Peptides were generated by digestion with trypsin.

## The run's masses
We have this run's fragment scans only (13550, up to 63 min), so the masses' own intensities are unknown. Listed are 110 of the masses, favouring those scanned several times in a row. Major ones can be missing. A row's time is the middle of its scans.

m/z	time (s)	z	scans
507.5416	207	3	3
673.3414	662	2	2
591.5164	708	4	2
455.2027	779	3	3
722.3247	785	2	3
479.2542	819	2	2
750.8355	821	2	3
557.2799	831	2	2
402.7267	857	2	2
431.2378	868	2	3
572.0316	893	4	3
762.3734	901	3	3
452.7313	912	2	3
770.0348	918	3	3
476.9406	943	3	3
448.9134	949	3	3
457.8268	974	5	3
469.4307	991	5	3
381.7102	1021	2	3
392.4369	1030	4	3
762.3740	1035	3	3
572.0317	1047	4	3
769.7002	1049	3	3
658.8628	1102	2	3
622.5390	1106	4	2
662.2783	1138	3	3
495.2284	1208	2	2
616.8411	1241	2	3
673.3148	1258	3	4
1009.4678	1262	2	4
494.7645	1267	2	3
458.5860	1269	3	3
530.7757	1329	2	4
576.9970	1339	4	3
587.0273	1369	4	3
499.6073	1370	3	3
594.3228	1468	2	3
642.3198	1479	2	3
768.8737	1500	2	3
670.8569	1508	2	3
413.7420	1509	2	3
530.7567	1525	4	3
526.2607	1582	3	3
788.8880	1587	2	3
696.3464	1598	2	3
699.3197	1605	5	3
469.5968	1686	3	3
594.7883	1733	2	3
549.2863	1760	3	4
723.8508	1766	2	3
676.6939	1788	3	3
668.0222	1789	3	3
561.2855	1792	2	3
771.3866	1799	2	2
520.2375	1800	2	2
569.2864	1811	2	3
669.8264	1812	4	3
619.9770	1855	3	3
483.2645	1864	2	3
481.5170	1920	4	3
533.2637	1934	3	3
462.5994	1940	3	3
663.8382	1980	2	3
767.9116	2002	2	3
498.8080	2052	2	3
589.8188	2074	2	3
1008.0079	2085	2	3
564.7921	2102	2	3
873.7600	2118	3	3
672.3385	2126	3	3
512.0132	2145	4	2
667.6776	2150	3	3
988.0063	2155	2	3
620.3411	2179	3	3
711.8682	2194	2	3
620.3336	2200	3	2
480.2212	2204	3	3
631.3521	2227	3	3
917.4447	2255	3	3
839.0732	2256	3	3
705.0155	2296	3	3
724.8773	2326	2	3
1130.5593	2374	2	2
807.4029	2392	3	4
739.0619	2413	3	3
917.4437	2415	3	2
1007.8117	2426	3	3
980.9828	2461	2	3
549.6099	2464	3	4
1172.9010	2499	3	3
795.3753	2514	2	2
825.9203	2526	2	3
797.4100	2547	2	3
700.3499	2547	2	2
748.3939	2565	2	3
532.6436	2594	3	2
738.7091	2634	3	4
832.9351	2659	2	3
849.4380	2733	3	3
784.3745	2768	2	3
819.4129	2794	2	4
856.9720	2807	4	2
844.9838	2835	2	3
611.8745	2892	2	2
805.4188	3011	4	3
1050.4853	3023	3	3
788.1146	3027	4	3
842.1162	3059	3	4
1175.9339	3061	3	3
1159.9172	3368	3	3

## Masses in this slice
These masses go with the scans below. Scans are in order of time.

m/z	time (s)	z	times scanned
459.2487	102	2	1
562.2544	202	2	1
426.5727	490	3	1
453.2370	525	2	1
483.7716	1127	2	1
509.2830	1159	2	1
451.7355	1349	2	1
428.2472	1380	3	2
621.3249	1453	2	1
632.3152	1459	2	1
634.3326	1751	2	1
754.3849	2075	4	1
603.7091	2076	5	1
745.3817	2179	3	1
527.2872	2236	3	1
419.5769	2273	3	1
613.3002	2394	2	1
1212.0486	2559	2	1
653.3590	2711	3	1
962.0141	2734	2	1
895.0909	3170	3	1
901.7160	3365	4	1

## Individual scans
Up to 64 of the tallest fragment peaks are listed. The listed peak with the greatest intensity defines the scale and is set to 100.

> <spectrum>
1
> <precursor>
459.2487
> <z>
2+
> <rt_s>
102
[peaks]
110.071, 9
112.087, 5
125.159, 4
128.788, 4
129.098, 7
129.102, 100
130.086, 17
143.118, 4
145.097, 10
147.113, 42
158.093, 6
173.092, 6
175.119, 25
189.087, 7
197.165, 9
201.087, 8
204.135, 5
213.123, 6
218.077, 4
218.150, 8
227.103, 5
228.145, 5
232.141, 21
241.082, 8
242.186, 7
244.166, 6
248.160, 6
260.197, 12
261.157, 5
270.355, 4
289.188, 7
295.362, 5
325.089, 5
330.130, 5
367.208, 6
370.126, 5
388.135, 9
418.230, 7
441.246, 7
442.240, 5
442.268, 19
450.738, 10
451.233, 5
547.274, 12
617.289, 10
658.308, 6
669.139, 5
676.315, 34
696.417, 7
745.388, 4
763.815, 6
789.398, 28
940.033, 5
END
Assigned peaks: y1 (147.113) | y2 (218.150) | y3 (289.188) | y4 (418.230) | y5 (547.274) | y6 (676.315) | y7 (789.398) | b2 (242.186) | y1-H2O (129.102) | y1-NH3 (130.086) | y6-H2O (658.308) | precursor-NH3++ (450.738) | internal EEA (330.130) | internal EEE-H2O (370.126) | internal EEE (388.135)
Possible identities: {"KIEEEAAK": 0.99}

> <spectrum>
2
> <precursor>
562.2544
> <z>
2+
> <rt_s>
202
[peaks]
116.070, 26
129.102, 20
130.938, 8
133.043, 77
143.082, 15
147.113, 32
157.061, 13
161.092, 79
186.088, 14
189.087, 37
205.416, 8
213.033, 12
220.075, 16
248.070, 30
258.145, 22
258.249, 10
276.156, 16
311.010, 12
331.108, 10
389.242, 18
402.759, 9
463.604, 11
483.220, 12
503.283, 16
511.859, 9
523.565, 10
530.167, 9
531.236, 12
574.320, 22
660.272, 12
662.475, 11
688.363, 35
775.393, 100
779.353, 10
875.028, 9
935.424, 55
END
Assigned peaks: y1 (147.113) | y2 (276.156) | y3 (389.242) | y4 (503.283) | y5 (574.320) | y6 (688.363) | y7 (775.393) | y8 (935.424) | b2 (189.087) | y1-H2O (129.102) | y2-H2O (258.145) | b3-H2O (331.108) | a2 (161.092) | internal NA (186.088) | internal SC(cam)-CO (220.075) | internal SC(cam) (248.070) | imm(C(cam)) (133.043)
Possible identities: {"TSC(cam)SNANLEK": 0.99}

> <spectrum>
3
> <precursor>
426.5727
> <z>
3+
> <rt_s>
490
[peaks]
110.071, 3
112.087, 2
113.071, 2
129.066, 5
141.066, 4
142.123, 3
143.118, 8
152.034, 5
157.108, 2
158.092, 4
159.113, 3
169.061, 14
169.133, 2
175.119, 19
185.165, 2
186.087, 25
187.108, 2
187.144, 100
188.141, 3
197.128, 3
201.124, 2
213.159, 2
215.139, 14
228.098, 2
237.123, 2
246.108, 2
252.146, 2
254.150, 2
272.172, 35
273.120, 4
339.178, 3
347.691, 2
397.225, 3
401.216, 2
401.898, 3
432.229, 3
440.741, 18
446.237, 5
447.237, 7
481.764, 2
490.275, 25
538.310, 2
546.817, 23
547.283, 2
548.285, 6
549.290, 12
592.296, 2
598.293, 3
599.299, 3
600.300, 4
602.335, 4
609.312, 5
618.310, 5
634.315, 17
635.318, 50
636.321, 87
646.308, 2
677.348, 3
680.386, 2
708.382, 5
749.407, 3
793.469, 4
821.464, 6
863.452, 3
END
Assigned peaks: y1 (175.119) | y2 (272.172) | y3 (401.216) | y5++ (347.691) | y6++ (397.225) | y7++ (440.741) | y8++ (490.275) | y9++ (546.817) | b2 (186.087) | y1-H2O (157.108) | y5-NH3 (677.348) | y5-NH3++ (339.178) | y7-NH3 (863.452) | y7-NH3++ (432.229) | y8-NH3++ (481.764) | y9-NH3++ (538.310) | y10-NH3++ (602.335) | b2-NH3 (169.061) | a2 (158.092) | imm(H) (110.071) | imm(R-NH3) (112.087)
Possible identities: {"GQIVSVHREPR": 0.99}

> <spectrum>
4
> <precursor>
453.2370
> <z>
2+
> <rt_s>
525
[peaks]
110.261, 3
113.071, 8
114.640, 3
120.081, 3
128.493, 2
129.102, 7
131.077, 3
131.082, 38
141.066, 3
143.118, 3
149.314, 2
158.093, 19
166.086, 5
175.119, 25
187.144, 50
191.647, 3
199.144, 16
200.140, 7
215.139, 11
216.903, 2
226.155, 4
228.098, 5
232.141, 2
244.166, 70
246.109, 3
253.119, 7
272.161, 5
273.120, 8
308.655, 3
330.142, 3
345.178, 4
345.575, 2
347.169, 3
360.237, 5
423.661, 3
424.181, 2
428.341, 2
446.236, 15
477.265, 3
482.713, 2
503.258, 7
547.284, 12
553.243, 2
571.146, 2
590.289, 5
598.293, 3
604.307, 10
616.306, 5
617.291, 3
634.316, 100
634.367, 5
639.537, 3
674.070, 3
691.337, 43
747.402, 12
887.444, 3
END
Assigned peaks: y1 (175.119) | y4 (446.236) | y5 (547.284) | y6 (634.316) | y7 (747.402) | b2 (272.161) | y1-NH3 (158.093) | y2-NH3 (273.120) | y6-H2O (616.306) | y6-NH3 (617.291) | y6-H2O++ (308.655) | a1 (131.082) | a2 (244.166) | internal STG-H2O (228.098) | internal STG (246.109) | internal STGV (345.178)
Possible identities: {"(cam)-TLSTGVDR": 0.75}

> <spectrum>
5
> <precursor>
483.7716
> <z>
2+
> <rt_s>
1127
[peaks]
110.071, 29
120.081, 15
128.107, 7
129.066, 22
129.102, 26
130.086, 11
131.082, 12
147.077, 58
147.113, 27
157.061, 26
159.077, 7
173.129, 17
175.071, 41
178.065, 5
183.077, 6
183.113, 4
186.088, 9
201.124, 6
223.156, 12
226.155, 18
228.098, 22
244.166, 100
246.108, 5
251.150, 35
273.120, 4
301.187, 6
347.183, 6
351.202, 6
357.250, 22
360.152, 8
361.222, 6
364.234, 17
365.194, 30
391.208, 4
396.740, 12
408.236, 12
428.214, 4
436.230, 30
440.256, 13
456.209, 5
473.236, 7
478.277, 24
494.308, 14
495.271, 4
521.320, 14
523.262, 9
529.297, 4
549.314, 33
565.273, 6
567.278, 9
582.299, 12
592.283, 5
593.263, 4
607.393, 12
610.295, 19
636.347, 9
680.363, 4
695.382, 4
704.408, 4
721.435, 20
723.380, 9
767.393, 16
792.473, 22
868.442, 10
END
Assigned peaks: y1 (147.113) | y2 (244.166) | y3 (357.250) | y4 (494.308) | y5 (607.393) | y6 (721.435) | y6++ (361.222) | y7 (792.473) | y7++ (396.740) | y8++ (440.256) | b2 (175.071) | b3 (246.108) | b4 (360.152) | b5 (473.236) | b6 (610.295) | b7 (723.380) | y1-H2O (129.102) | y1-NH3 (130.086) | y2-H2O (226.155) | y6-NH3 (704.408) | b2-H2O (157.061) | b3-H2O (228.098) | b5-NH3 (456.209) | b6-H2O (592.283) | b6-NH3 (593.263) | a2 (147.077) | a6 (582.299) | a7 (695.382) | internal SA-CO (131.082) | internal SA (159.077) | internal AN (186.088) | internal LH-CO (223.156) | internal LH (251.150) | internal SAN (273.120) | internal LHL (364.234) | internal NLH (365.194) | internal ANLH (436.230) | internal NLHL (478.277) | imm(H) (110.071)
Possible identities: {"SSANLHLPK": 0.99}

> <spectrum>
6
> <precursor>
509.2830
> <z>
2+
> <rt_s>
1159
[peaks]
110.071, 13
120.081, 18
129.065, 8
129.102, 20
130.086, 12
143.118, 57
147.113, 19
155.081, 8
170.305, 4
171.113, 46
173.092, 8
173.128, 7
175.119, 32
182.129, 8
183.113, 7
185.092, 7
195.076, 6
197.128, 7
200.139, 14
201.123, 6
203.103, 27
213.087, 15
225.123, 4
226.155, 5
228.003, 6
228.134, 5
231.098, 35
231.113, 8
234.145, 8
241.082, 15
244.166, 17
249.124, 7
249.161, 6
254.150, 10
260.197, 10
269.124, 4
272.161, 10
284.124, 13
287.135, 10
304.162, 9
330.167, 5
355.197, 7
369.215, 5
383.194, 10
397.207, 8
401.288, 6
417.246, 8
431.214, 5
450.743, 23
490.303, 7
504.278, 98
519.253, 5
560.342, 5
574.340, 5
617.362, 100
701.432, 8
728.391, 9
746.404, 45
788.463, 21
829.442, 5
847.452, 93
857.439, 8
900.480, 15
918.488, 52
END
Assigned peaks: y1 (175.119) | y2 (304.162) | y3 (417.246) | y4 (504.278) | y5 (617.362) | y6 (746.404) | y7 (847.452) | y8 (918.488) | b2 (171.113) | b3 (272.161) | y2-NH3 (287.135) | y6-H2O (728.391) | y7-H2O (829.442) | y8-H2O (900.480) | y8-H2O++ (450.743) | b3-H2O (254.150) | b4-H2O (383.194) | a2 (143.118) | a3 (244.166) | internal AT-H2O (155.081) | internal AT (173.092) | internal IS-CO (173.128) | internal IS-H2O (183.113) | internal IS (201.123) | internal TE-CO (203.103) | internal TE-H2O (213.087) | internal TE (231.098) | internal EIS (330.167) | internal TEIS (431.214)
Possible identities: {"VATEISIER": 0.99}

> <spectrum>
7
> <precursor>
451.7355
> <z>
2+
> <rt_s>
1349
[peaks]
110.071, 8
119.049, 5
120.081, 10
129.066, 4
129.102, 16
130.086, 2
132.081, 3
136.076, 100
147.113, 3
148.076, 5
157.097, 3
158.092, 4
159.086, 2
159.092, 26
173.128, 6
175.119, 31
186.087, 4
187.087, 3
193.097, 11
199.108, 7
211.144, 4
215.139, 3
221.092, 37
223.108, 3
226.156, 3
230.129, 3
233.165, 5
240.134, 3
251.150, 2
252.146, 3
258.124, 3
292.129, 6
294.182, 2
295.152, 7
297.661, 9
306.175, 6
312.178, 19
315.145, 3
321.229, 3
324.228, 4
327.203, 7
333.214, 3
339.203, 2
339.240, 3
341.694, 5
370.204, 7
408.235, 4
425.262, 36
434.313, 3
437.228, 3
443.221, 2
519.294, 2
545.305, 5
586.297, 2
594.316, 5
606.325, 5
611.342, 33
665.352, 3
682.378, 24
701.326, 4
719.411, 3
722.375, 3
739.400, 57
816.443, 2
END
Assigned peaks: y1 (175.119) | y2 (312.178) | y3 (425.262) | y4 (611.342) | y4++ (306.175) | y5 (682.378) | y5++ (341.694) | y6 (739.400) | y6++ (370.204) | b2 (221.092) | b3 (292.129) | y1-NH3 (158.092) | y2-NH3 (295.152) | y3-NH3 (408.235) | y4-NH3 (594.316) | y4-NH3++ (297.661) | y5-NH3 (665.352) | y6-NH3 (722.375) | a2 (193.097) | precursor-NH3++ (443.221) | internal GA (129.066) | internal AW-CO (230.129) | internal LH (251.150) | internal AW (258.124) | internal GAW (315.145) | internal WLH (437.228) | imm(H) (110.071) | imm(Y) (136.076) | imm(W) (159.092)
Possible identities: {"YGAWLHR": 0.99}

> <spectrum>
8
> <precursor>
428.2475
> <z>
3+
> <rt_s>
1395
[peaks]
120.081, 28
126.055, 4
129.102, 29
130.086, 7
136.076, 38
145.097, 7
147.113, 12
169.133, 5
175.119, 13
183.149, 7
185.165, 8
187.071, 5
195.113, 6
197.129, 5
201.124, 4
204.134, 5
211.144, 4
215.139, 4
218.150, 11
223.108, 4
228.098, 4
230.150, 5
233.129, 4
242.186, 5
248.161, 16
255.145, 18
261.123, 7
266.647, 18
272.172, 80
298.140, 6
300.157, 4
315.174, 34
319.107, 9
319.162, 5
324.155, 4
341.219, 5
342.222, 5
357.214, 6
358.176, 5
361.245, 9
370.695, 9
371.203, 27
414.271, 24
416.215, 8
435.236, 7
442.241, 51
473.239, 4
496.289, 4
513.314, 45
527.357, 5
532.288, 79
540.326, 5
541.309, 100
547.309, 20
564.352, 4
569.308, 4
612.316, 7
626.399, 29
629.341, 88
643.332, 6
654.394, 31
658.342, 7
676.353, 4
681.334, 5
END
Assigned peaks: y1 (175.119) | y2 (272.172) | y3 (435.236) | y4 (532.288) | y4++ (266.647) | y5 (629.341) | y5++ (315.174) | b3 (371.203) | b4 (442.241) | b5 (541.309) | b6 (654.394) | y2-NH3 (255.145) | y5-NH3 (612.316) | b2-NH3++ (120.081) | a5 (513.314) | a6 (626.399) | internal IP-CO (183.149) | internal DA (187.071) | internal PP (195.113) | internal IP (211.144) | internal PY-CO (233.129) | internal PY (261.123) | internal PPY (358.176) | imm(Y) (136.076)
Possible identities: {"RVDAVIPPYPR": 0.99}

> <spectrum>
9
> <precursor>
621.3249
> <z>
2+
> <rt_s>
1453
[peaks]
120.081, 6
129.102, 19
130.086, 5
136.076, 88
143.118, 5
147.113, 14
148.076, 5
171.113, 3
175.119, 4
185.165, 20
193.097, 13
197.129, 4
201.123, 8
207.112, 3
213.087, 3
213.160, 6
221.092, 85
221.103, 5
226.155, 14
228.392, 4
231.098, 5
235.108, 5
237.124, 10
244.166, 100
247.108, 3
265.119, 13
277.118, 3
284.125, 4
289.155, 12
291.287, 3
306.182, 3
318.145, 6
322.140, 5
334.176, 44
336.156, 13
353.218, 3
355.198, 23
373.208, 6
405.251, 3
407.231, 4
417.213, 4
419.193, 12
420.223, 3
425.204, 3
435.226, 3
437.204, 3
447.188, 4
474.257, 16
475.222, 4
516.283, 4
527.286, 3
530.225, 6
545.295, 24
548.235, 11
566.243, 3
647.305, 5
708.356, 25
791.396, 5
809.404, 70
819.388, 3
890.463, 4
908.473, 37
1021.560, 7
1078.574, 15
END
Assigned peaks: y1 (147.113) | y2 (244.166) | y3 (373.208) | y4 (474.257) | y5 (545.295) | y6 (708.356) | y7 (809.404) | y8 (908.473) | y9 (1021.560) | y10 (1078.574) | b2 (221.092) | b3 (334.176) | y1-H2O (129.102) | y1-NH3 (130.086) | y2-H2O (226.155) | y3-H2O (355.198) | y5-H2O (527.286) | y7-H2O (791.396) | y8-H2O (890.463) | b5-H2O (516.283) | a2 (193.097) | a3 (306.182) | internal GL-CO (143.118) | internal GL (171.113) | internal LV-CO (185.165) | internal VT (201.123) | internal YA-CO (207.112) | internal TE-H2O (213.087) | internal LV (213.160) | internal TE (231.098) | internal YA (235.108) | internal TY-CO (237.124) | internal TY-H2O (247.108) | internal TY (265.119) | internal TYA-H2O (318.145) | internal TYA (336.156) | internal VTYA (435.226) | internal TYAT (437.204) | imm(Y) (136.076)
Possible identities: {"YGLVTYATEPK": 0.99}

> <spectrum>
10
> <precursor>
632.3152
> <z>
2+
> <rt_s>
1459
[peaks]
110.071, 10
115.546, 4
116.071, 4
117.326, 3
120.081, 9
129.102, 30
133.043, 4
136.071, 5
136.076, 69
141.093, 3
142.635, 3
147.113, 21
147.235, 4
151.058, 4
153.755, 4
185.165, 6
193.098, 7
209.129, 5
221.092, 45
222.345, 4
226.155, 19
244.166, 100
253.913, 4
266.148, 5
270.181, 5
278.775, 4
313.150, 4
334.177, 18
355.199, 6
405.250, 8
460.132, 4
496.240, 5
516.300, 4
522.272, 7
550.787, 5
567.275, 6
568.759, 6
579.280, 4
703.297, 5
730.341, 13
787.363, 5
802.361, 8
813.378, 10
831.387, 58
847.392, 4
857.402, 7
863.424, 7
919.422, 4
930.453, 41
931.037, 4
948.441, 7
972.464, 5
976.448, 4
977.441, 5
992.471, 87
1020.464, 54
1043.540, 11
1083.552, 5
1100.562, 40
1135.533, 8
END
Relative to scan 9, this peptide measures about 21.98 Da heavier. The peaks in common include that scan's b2, b3, y1 and y2. Moved by the same mass: that scan's y4 to 496.240, y5 to 567.275, y6 to 730.341, y7 to 831.387, y8 to 930.453.
Assigned peaks: y1 (147.113) | y2 (244.166) | y4 (496.240) | y5 (567.275) | y6 (730.341) | y7 (831.387) | y8 (930.453) | y9 (1043.540) | y9++ (522.272) | y10 (1100.562) | y10++ (550.787) | b2 (221.092) | b3 (334.177) | b9 (1020.464) | y1-H2O (129.102) | y2-H2O (226.155) | y7-H2O (813.378) | a2 (193.098) | a9 (992.471) | internal GLV (270.181) | imm(Y) (136.076)
Possible identities: {"YGLVTYATEPK + a sodium ion in place of a proton (+21.982 Da) (site open)": 0.90}

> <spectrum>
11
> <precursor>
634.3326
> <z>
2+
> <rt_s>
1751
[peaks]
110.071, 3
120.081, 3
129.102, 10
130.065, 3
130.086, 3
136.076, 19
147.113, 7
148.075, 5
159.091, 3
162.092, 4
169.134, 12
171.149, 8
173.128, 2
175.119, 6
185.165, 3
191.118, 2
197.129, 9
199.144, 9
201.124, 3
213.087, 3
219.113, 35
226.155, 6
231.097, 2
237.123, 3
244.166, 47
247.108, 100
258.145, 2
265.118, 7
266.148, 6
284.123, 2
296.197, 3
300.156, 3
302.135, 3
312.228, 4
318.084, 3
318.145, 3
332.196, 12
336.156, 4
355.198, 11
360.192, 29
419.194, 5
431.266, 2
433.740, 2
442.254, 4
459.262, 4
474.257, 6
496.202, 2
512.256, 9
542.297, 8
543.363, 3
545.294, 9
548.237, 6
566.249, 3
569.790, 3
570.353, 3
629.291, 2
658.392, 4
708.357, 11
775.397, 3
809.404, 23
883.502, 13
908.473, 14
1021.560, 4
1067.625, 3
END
Compared with scan 9, the neutral mass is about 26.02 Da heavier. The peaks in common include that scan's y1, y2, y4, y5, y6, y7, y8 and y9. Moved by the same mass: scan 9's b2 to 247.108, b3 to 360.192.
Assigned peaks: y1 (147.113) | y2 (244.166) | y4 (474.257) | y5 (545.294) | y6 (708.357) | y7 (809.404) | y8 (908.473) | y9 (1021.560) | b2 (247.108) | b3 (360.192) | b4 (459.262) | y1-H2O (129.102) | y1-NH3 (130.086) | y2-H2O (226.155) | y3-H2O (355.198) | b5-H2O (542.297) | a1 (162.092) | a2 (219.113) | a3 (332.196) | a4 (431.266) | internal VT-CO (173.128) | internal VT (201.124) | internal TE-H2O (213.087) | internal TE (231.097) | internal TY-CO (237.123) | internal TY (265.118) | internal ATE-H2O (284.123) | internal ATE (302.135) | internal TYA-H2O (318.145) | internal TYA (336.156) | imm(Y) (136.076)
Possible identities: {"(+26)-YGLVTYATEPK": 0.90}

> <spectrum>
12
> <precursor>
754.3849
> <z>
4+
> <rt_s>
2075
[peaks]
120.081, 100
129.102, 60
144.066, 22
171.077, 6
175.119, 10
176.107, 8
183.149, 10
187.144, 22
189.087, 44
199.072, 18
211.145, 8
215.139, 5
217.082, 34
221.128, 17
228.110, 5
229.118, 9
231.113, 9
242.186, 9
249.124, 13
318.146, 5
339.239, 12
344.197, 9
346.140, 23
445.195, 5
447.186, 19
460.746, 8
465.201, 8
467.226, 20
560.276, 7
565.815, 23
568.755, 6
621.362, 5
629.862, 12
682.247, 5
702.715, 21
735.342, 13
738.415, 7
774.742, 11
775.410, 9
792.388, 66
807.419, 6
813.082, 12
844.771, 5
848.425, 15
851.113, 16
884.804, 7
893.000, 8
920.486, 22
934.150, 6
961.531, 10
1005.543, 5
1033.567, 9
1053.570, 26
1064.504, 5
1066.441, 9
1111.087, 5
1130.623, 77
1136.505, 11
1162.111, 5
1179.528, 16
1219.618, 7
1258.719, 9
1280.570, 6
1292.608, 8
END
Assigned peaks: y1 (175.119) | y3 (467.226) | y6 (792.388) | y7 (920.486) | y7++ (460.746) | y8 (1033.567) | y9 (1130.623) | y9++ (565.815) | y10 (1258.719) | y10++ (629.862) | y15++ (893.000) | y16++ (961.531) | y18++ (1053.570) | y18+++ (702.715) | y19++ (1111.087) | y20+++ (774.742) | y21+++ (813.082) | b2 (217.082) | b4 (465.201) | b2-H2O (199.072) | b3-H2O (346.140) | b4-H2O (447.186) | b5-H2O (560.276) | a2 (189.087) | internal PI-CO (183.149) | internal TI-CO (187.144) | internal PI (211.145) | internal TI (215.139) | internal TF-CO (221.128) | internal ID (229.118) | internal TF-H2O (231.113) | internal IK (242.186) | internal TF (249.124) | internal IKP (339.239) | internal IDTD (445.195) | imm(F) (120.081)
Possible identities: {"DTFTIDTDPSHNEGIIKPIKPLDYER": 0.99}

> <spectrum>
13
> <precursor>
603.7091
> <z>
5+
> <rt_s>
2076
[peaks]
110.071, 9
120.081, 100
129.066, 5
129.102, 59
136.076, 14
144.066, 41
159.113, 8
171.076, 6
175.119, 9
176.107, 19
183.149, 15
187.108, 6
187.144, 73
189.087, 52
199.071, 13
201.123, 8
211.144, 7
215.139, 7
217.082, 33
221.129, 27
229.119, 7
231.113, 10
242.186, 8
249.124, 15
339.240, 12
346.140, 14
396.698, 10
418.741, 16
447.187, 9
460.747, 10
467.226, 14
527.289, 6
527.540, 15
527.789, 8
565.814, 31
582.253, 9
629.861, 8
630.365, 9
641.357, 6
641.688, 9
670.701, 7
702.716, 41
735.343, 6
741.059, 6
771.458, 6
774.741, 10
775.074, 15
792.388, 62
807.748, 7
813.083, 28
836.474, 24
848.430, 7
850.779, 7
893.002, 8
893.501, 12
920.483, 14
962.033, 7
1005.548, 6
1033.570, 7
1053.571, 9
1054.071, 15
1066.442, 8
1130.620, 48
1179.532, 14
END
Same neutral mass as scan 12, in a different charge state and at about the same time. Shared peaks include that scan's y9, y9++, y10++, y15++, y18++, y18+++, y20+++ and y21+++.
Assigned peaks: y1 (175.119) | y3 (467.226) | y4 (582.253) | y6 (792.388) | y6++ (396.698) | y7 (920.483) | y7++ (460.747) | y8 (1033.570) | y9 (1130.620) | y9++ (565.814) | y10++ (629.861) | y13++ (771.458) | y15++ (893.002) | y16+++ (641.357) | y18++ (1053.571) | y18+++ (702.716) | y19+++ (741.059) | y20+++ (774.741) | y21+++ (813.083) | y22+++ (850.779) | b2 (217.082) | b2-H2O (199.071) | b3-H2O (346.140) | b4-H2O (447.187) | a2 (189.087) | internal PI-CO (183.149) | internal TI-CO (187.144) | internal ID-CO (201.123) | internal PI (211.144) | internal TI (215.139) | internal TF-CO (221.129) | internal ID (229.119) | internal TF-H2O (231.113) | internal IK (242.186) | internal TF (249.124) | internal IKP (339.240) | imm(H) (110.071) | imm(F) (120.081) | imm(Y) (136.076) | y10++ isotope (630.365) | y16+++ isotope (641.688) | y20+++ isotope (775.074) | y15++ isotope (893.501) | y18++ isotope (1054.071)
Possible identities: {"DTFTIDTDPSHNEGIIKPIKPLDYER": 0.99}

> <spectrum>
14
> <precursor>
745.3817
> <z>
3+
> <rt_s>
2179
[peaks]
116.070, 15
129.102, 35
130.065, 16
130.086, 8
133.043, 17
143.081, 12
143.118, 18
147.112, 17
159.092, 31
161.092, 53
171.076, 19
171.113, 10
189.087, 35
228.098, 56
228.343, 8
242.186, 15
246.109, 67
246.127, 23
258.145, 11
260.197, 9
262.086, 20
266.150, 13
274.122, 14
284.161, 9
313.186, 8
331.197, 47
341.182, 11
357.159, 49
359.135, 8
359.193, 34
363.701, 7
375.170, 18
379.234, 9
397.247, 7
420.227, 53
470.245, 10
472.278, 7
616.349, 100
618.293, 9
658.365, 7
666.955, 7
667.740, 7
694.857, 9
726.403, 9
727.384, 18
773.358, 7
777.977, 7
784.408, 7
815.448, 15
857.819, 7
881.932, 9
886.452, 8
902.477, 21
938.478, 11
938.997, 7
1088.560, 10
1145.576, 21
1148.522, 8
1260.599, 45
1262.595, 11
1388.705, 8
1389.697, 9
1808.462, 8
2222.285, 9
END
Assigned peaks: y1 (147.112) | y2 (260.197) | y3 (420.227) | y5 (616.349) | y7 (815.448) | y8 (902.477) | y9 (1088.560) | y10 (1145.576) | y11 (1260.599) | y12 (1388.705) | y12++ (694.857) | y15++ (881.932) | y16++ (938.478) | b2 (189.087) | b3 (246.109) | b4 (359.193) | b5 (472.278) | y1-H2O (129.102) | y1-NH3 (130.086) | y2-H2O (242.186) | y6-NH3 (727.384) | b2-H2O (171.076) | b3-H2O (228.098) | b4-H2O (341.182) | a2 (161.092) | a4 (331.197) | internal GL-CO (143.118) | internal GL (171.113) | internal C(cam)L-CO (246.127) | internal SGL (258.145) | internal TC(cam) (262.086) | internal C(cam)L (274.122) | internal PVC(cam) (357.159) | internal N(deam)GW (359.135) | internal ITC(cam) (375.170) | internal PVC(cam)I (470.245) | imm(C(cam)) (133.043) | imm(W) (159.092) | y12 isotope (1389.697)
Possible identities: {"TSGLITC(cam)LKN(deam)GWSAQPVC(cam)IK": 0.99}

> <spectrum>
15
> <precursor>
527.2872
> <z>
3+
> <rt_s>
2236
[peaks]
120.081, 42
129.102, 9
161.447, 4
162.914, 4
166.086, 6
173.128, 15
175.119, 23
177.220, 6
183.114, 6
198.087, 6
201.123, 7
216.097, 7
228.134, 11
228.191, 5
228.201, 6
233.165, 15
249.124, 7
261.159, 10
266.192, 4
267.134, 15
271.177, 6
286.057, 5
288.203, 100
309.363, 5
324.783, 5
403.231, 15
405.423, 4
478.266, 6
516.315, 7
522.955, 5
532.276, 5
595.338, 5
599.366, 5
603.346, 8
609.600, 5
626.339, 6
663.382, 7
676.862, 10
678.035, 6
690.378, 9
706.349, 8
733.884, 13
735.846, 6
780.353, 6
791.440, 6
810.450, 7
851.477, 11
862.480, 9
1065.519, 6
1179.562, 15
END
Assigned peaks: -
Possible identities: no reliable match

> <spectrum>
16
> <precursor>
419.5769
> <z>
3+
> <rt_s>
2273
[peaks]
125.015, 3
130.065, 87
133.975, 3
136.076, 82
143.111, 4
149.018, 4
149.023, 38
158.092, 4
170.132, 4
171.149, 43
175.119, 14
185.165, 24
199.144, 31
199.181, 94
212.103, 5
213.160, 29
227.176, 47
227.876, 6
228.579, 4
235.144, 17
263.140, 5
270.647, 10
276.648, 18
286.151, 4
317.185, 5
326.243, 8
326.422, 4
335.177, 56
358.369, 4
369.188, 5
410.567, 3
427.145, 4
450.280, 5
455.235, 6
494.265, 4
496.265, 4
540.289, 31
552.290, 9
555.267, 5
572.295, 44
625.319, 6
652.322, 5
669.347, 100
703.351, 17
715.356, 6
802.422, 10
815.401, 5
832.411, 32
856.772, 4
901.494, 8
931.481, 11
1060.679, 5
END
Assigned peaks: y1 (175.119) | y4 (572.295) | y5 (669.347) | y5++ (335.177) | y6 (832.411) | y7 (931.481) | b2 (227.176) | b3 (326.243) | y1-NH3 (158.092) | y2-NH3 (286.151) | y3-NH3 (369.188) | y4-NH3 (555.267) | y5-NH3 (652.322) | a2 (199.181) | internal VV-CO (171.149) | internal LV-CO (185.165) | internal VV (199.144) | internal T(-h2o)Q (212.103) | internal LV (213.160) | internal VY-CO (235.144) | internal VY (263.140) | imm(Y) (136.076)
Possible identities: {"LLVVYPWT(-h2o)QR": 0.90}

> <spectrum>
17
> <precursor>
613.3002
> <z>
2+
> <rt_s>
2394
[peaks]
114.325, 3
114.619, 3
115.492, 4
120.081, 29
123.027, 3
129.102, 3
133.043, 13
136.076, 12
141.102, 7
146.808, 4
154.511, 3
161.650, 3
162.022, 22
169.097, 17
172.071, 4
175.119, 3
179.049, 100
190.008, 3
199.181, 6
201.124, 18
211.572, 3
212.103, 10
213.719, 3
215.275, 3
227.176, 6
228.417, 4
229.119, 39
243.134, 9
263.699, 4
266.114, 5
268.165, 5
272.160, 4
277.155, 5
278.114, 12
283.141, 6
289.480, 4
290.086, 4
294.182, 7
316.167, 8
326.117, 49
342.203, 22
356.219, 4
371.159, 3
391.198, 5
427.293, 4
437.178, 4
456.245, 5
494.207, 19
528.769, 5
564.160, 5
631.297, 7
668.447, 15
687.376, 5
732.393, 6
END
Assigned peaks: y1 (179.049) | y2 (326.117) | y4 (494.207) | b2 (229.119) | b3 (342.203) | b6 (732.393) | a2 (201.124) | internal PA-CO (141.102) | internal PA (169.097) | internal LL-CO (199.181) | internal NP (212.103) | internal LL (227.176) | internal EL (243.134) | internal LY (277.155) | internal YN (278.114) | internal NPA (283.141) | internal PAF (316.167) | internal ELL (356.219) | internal LYN (391.198) | imm(F) (120.081) | imm(C(cam)) (133.043) | imm(Y) (136.076)
Possible identities: {"VELLYNPAFC(cam)": 0.98}

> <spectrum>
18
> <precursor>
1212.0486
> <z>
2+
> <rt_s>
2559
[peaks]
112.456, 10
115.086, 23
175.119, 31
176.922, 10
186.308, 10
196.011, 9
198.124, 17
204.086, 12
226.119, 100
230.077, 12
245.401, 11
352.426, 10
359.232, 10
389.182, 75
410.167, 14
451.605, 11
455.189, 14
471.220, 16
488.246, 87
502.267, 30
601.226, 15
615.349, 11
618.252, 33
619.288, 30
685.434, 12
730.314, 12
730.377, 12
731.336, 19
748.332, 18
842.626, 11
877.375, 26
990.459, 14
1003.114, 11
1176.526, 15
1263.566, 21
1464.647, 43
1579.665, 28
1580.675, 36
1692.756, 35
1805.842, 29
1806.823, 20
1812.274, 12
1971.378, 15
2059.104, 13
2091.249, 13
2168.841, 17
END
Assigned peaks: y1 (175.119) | y4 (488.246) | y5 (619.288) | y6 (748.332) | y7 (877.375) | y8 (990.459) | y10 (1263.566) | y12 (1464.647) | y13 (1579.665) | y14 (1692.756) | y15 (1805.842) | b2 (230.077) | b4 (455.189) | b5 (618.252) | b6 (731.336) | y4-NH3 (471.220) | y6-H2O (730.314) | b5-NH3 (601.226) | internal PQ-CO (198.124) | internal PQ (226.119) | internal PQY (389.182) | internal PQYL (502.267) | internal PQYLL (615.349) | internal PQYLLD (730.377) | y13 isotope (1580.675)
Possible identities: {"(cam)-GDPQYLLDSNSWIEEMPSER": 0.55, "GD(cam)PQYLLDSNSWIEEMPSER": 0.20}

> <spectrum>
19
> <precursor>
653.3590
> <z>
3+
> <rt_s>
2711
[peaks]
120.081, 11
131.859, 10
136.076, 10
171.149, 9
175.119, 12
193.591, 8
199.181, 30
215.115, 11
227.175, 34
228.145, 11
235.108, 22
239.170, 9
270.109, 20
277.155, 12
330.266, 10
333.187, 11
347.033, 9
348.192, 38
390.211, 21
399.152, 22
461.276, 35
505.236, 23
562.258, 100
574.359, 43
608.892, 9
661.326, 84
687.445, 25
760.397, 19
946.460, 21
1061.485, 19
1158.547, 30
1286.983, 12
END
Assigned peaks: y1 (175.119) | y3 (333.187) | y4 (505.236) | y5 (562.258) | y6 (661.326) | y7 (760.397) | y9 (946.460) | y10 (1061.485) | y11 (1158.547) | b2 (227.175) | b5 (574.359) | b6 (687.445) | y2-H2O (228.145) | a2 (199.181) | internal YA (235.108) | internal PDG (270.109) | internal IY (277.155) | internal IYA (348.192) | internal PDGE (399.152) | internal LIYA (461.276) | imm(Y) (136.076)
Possible identities: {"LLIYAILPDGEVVGD(cam)SAR": 0.70}

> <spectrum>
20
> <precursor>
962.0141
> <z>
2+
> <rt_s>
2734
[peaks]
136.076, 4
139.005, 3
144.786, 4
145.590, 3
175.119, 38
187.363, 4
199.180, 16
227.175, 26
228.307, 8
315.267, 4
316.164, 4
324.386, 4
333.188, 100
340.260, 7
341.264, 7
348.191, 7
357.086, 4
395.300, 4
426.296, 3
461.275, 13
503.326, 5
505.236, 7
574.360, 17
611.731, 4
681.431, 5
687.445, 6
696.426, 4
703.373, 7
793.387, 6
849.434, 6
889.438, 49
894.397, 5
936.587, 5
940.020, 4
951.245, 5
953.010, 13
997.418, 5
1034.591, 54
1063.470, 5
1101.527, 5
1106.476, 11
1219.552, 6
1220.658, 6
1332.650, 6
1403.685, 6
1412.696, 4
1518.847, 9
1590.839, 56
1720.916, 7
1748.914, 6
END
Assigned peaks: y1 (175.119) | y3 (333.188) | y5 (505.236) | y7 (703.373) | y9 (889.438) | b2 (227.175) | b3 (340.260) | b4 (503.326) | b5 (574.360) | b6 (687.445) | b9 (1034.591) | b11 (1220.658) | b15 (1590.839) | b17 (1748.914) | y3-NH3 (316.164) | y11-NH3 (1106.476) | y12-NH3 (1219.552) | y13-NH3 (1332.650) | y14-NH3 (1403.685) | a2 (199.180) | a17 (1720.916) | precursor-H2O++ (953.010) | internal IYA (348.191) | internal LIYA (461.275) | imm(Y) (136.076)
Possible identities: {"LLIYAILPDGEVVGDSAR, carrying a sodium ion in place of a proton (+21.982 Da) at an undetermined site": 0.90}

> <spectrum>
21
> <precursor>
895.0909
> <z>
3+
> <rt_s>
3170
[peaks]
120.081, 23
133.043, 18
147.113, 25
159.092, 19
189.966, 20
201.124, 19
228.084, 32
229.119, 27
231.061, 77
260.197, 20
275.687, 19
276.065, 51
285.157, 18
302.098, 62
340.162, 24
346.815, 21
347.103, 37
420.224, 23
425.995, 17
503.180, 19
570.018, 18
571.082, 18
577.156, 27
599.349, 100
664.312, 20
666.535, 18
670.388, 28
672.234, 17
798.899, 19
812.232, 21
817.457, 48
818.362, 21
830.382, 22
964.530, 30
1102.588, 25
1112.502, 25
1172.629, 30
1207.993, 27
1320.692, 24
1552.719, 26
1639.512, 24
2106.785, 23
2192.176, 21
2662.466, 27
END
Assigned peaks: y1 (147.113) | y2 (260.197) | y5 (599.349) | y6 (670.388) | y7 (817.457) | y8 (964.530) | y10 (1172.629) | y13++ (798.899) | b2 (231.061) | b3 (302.098) | b5 (577.156) | b6-H2O (672.234) | internal DL-CO (201.124) | internal DL (229.119) | internal C(cam)D (276.065) | internal VAN (285.157) | internal PQN (340.162) | internal DAC(cam) (347.103) | imm(F) (120.081) | imm(C(cam)) (133.043)
Possible identities: {"DDAC(cam)DLLVANNYFAHFFAPQNLK": 0.99}

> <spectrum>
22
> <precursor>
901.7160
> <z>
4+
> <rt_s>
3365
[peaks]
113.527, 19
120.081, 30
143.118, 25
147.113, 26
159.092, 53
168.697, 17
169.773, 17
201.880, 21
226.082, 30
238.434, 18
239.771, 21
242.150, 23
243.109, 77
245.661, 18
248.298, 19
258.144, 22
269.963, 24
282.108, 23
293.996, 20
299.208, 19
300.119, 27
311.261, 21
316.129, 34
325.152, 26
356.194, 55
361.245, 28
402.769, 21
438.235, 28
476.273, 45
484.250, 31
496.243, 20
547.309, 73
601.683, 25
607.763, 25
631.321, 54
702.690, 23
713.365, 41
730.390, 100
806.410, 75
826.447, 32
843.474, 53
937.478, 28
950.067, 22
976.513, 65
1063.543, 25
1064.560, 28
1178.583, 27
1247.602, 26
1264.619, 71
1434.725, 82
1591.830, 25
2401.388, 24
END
Assigned peaks: y1 (147.113) | y3 (361.245) | y4 (476.273) | y5 (547.309) | y7 (806.410) | y9 (976.513) | y10 (1063.543) | y12 (1264.619) | y14 (1434.725) | b2 (243.109) | b3 (356.194) | b4 (484.250) | b5 (631.321) | b6 (730.390) | b7 (843.474) | y12-NH3 (1247.602) | b2-NH3 (226.082) | b6-NH3 (713.365) | b7-NH3 (826.447) | internal QL (242.150) | internal GIS (258.144) | internal PDS-H2O (282.108) | internal PDS (300.119) | internal WE (316.129) | imm(F) (120.081) | imm(W) (159.092)
Possible identities: {"NQLQFVLPDSLTTWEIQGVGISNSGIC(cam)VADTLK": 0.90}

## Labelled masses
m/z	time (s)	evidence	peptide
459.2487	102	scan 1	KIEEEAAK
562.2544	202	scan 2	TSC(cam)SNANLEK
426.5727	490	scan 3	GQIVSVHREPR
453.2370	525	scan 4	(cam)-TLSTGVDR (uncertain)
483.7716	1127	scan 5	SSANLHLPK
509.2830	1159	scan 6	VATEISIER
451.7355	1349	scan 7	YGAWLHR
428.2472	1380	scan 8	RVDAVIPPYPR
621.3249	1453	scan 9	YGLVTYATEPK
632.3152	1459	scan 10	YGLVTYATEPK + a sodium ion in place of a proton (+21.982 Da) (site open)
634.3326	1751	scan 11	(+26)-YGLVTYATEPK
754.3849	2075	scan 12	DTFTIDTDPSHNEGIIKPIKPLDYER
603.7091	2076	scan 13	DTFTIDTDPSHNEGIIKPIKPLDYER
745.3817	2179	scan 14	TSGLITC(cam)LKN(deam)GWSAQPVC(cam)IK
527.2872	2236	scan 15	unknown
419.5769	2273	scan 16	LLVVYPWT(-h2o)QR
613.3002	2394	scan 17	VELLYNPAFC(cam)
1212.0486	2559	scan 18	(cam)-GDPQYLLDSNSWIEEMPSER (uncertain)
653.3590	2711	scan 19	LLIYAILPDGEVVGD(cam)SAR (uncertain)
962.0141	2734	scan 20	LLIYAILPDGEVVGDSAR with a sodium ion in place of a proton (+21.982 Da); the site is not settled
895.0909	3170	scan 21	DDAC(cam)DLLVANNYFAHFFAPQNLK
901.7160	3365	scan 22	NQLQFVLPDSLTTWEIQGVGISNSGIC(cam)VADTLK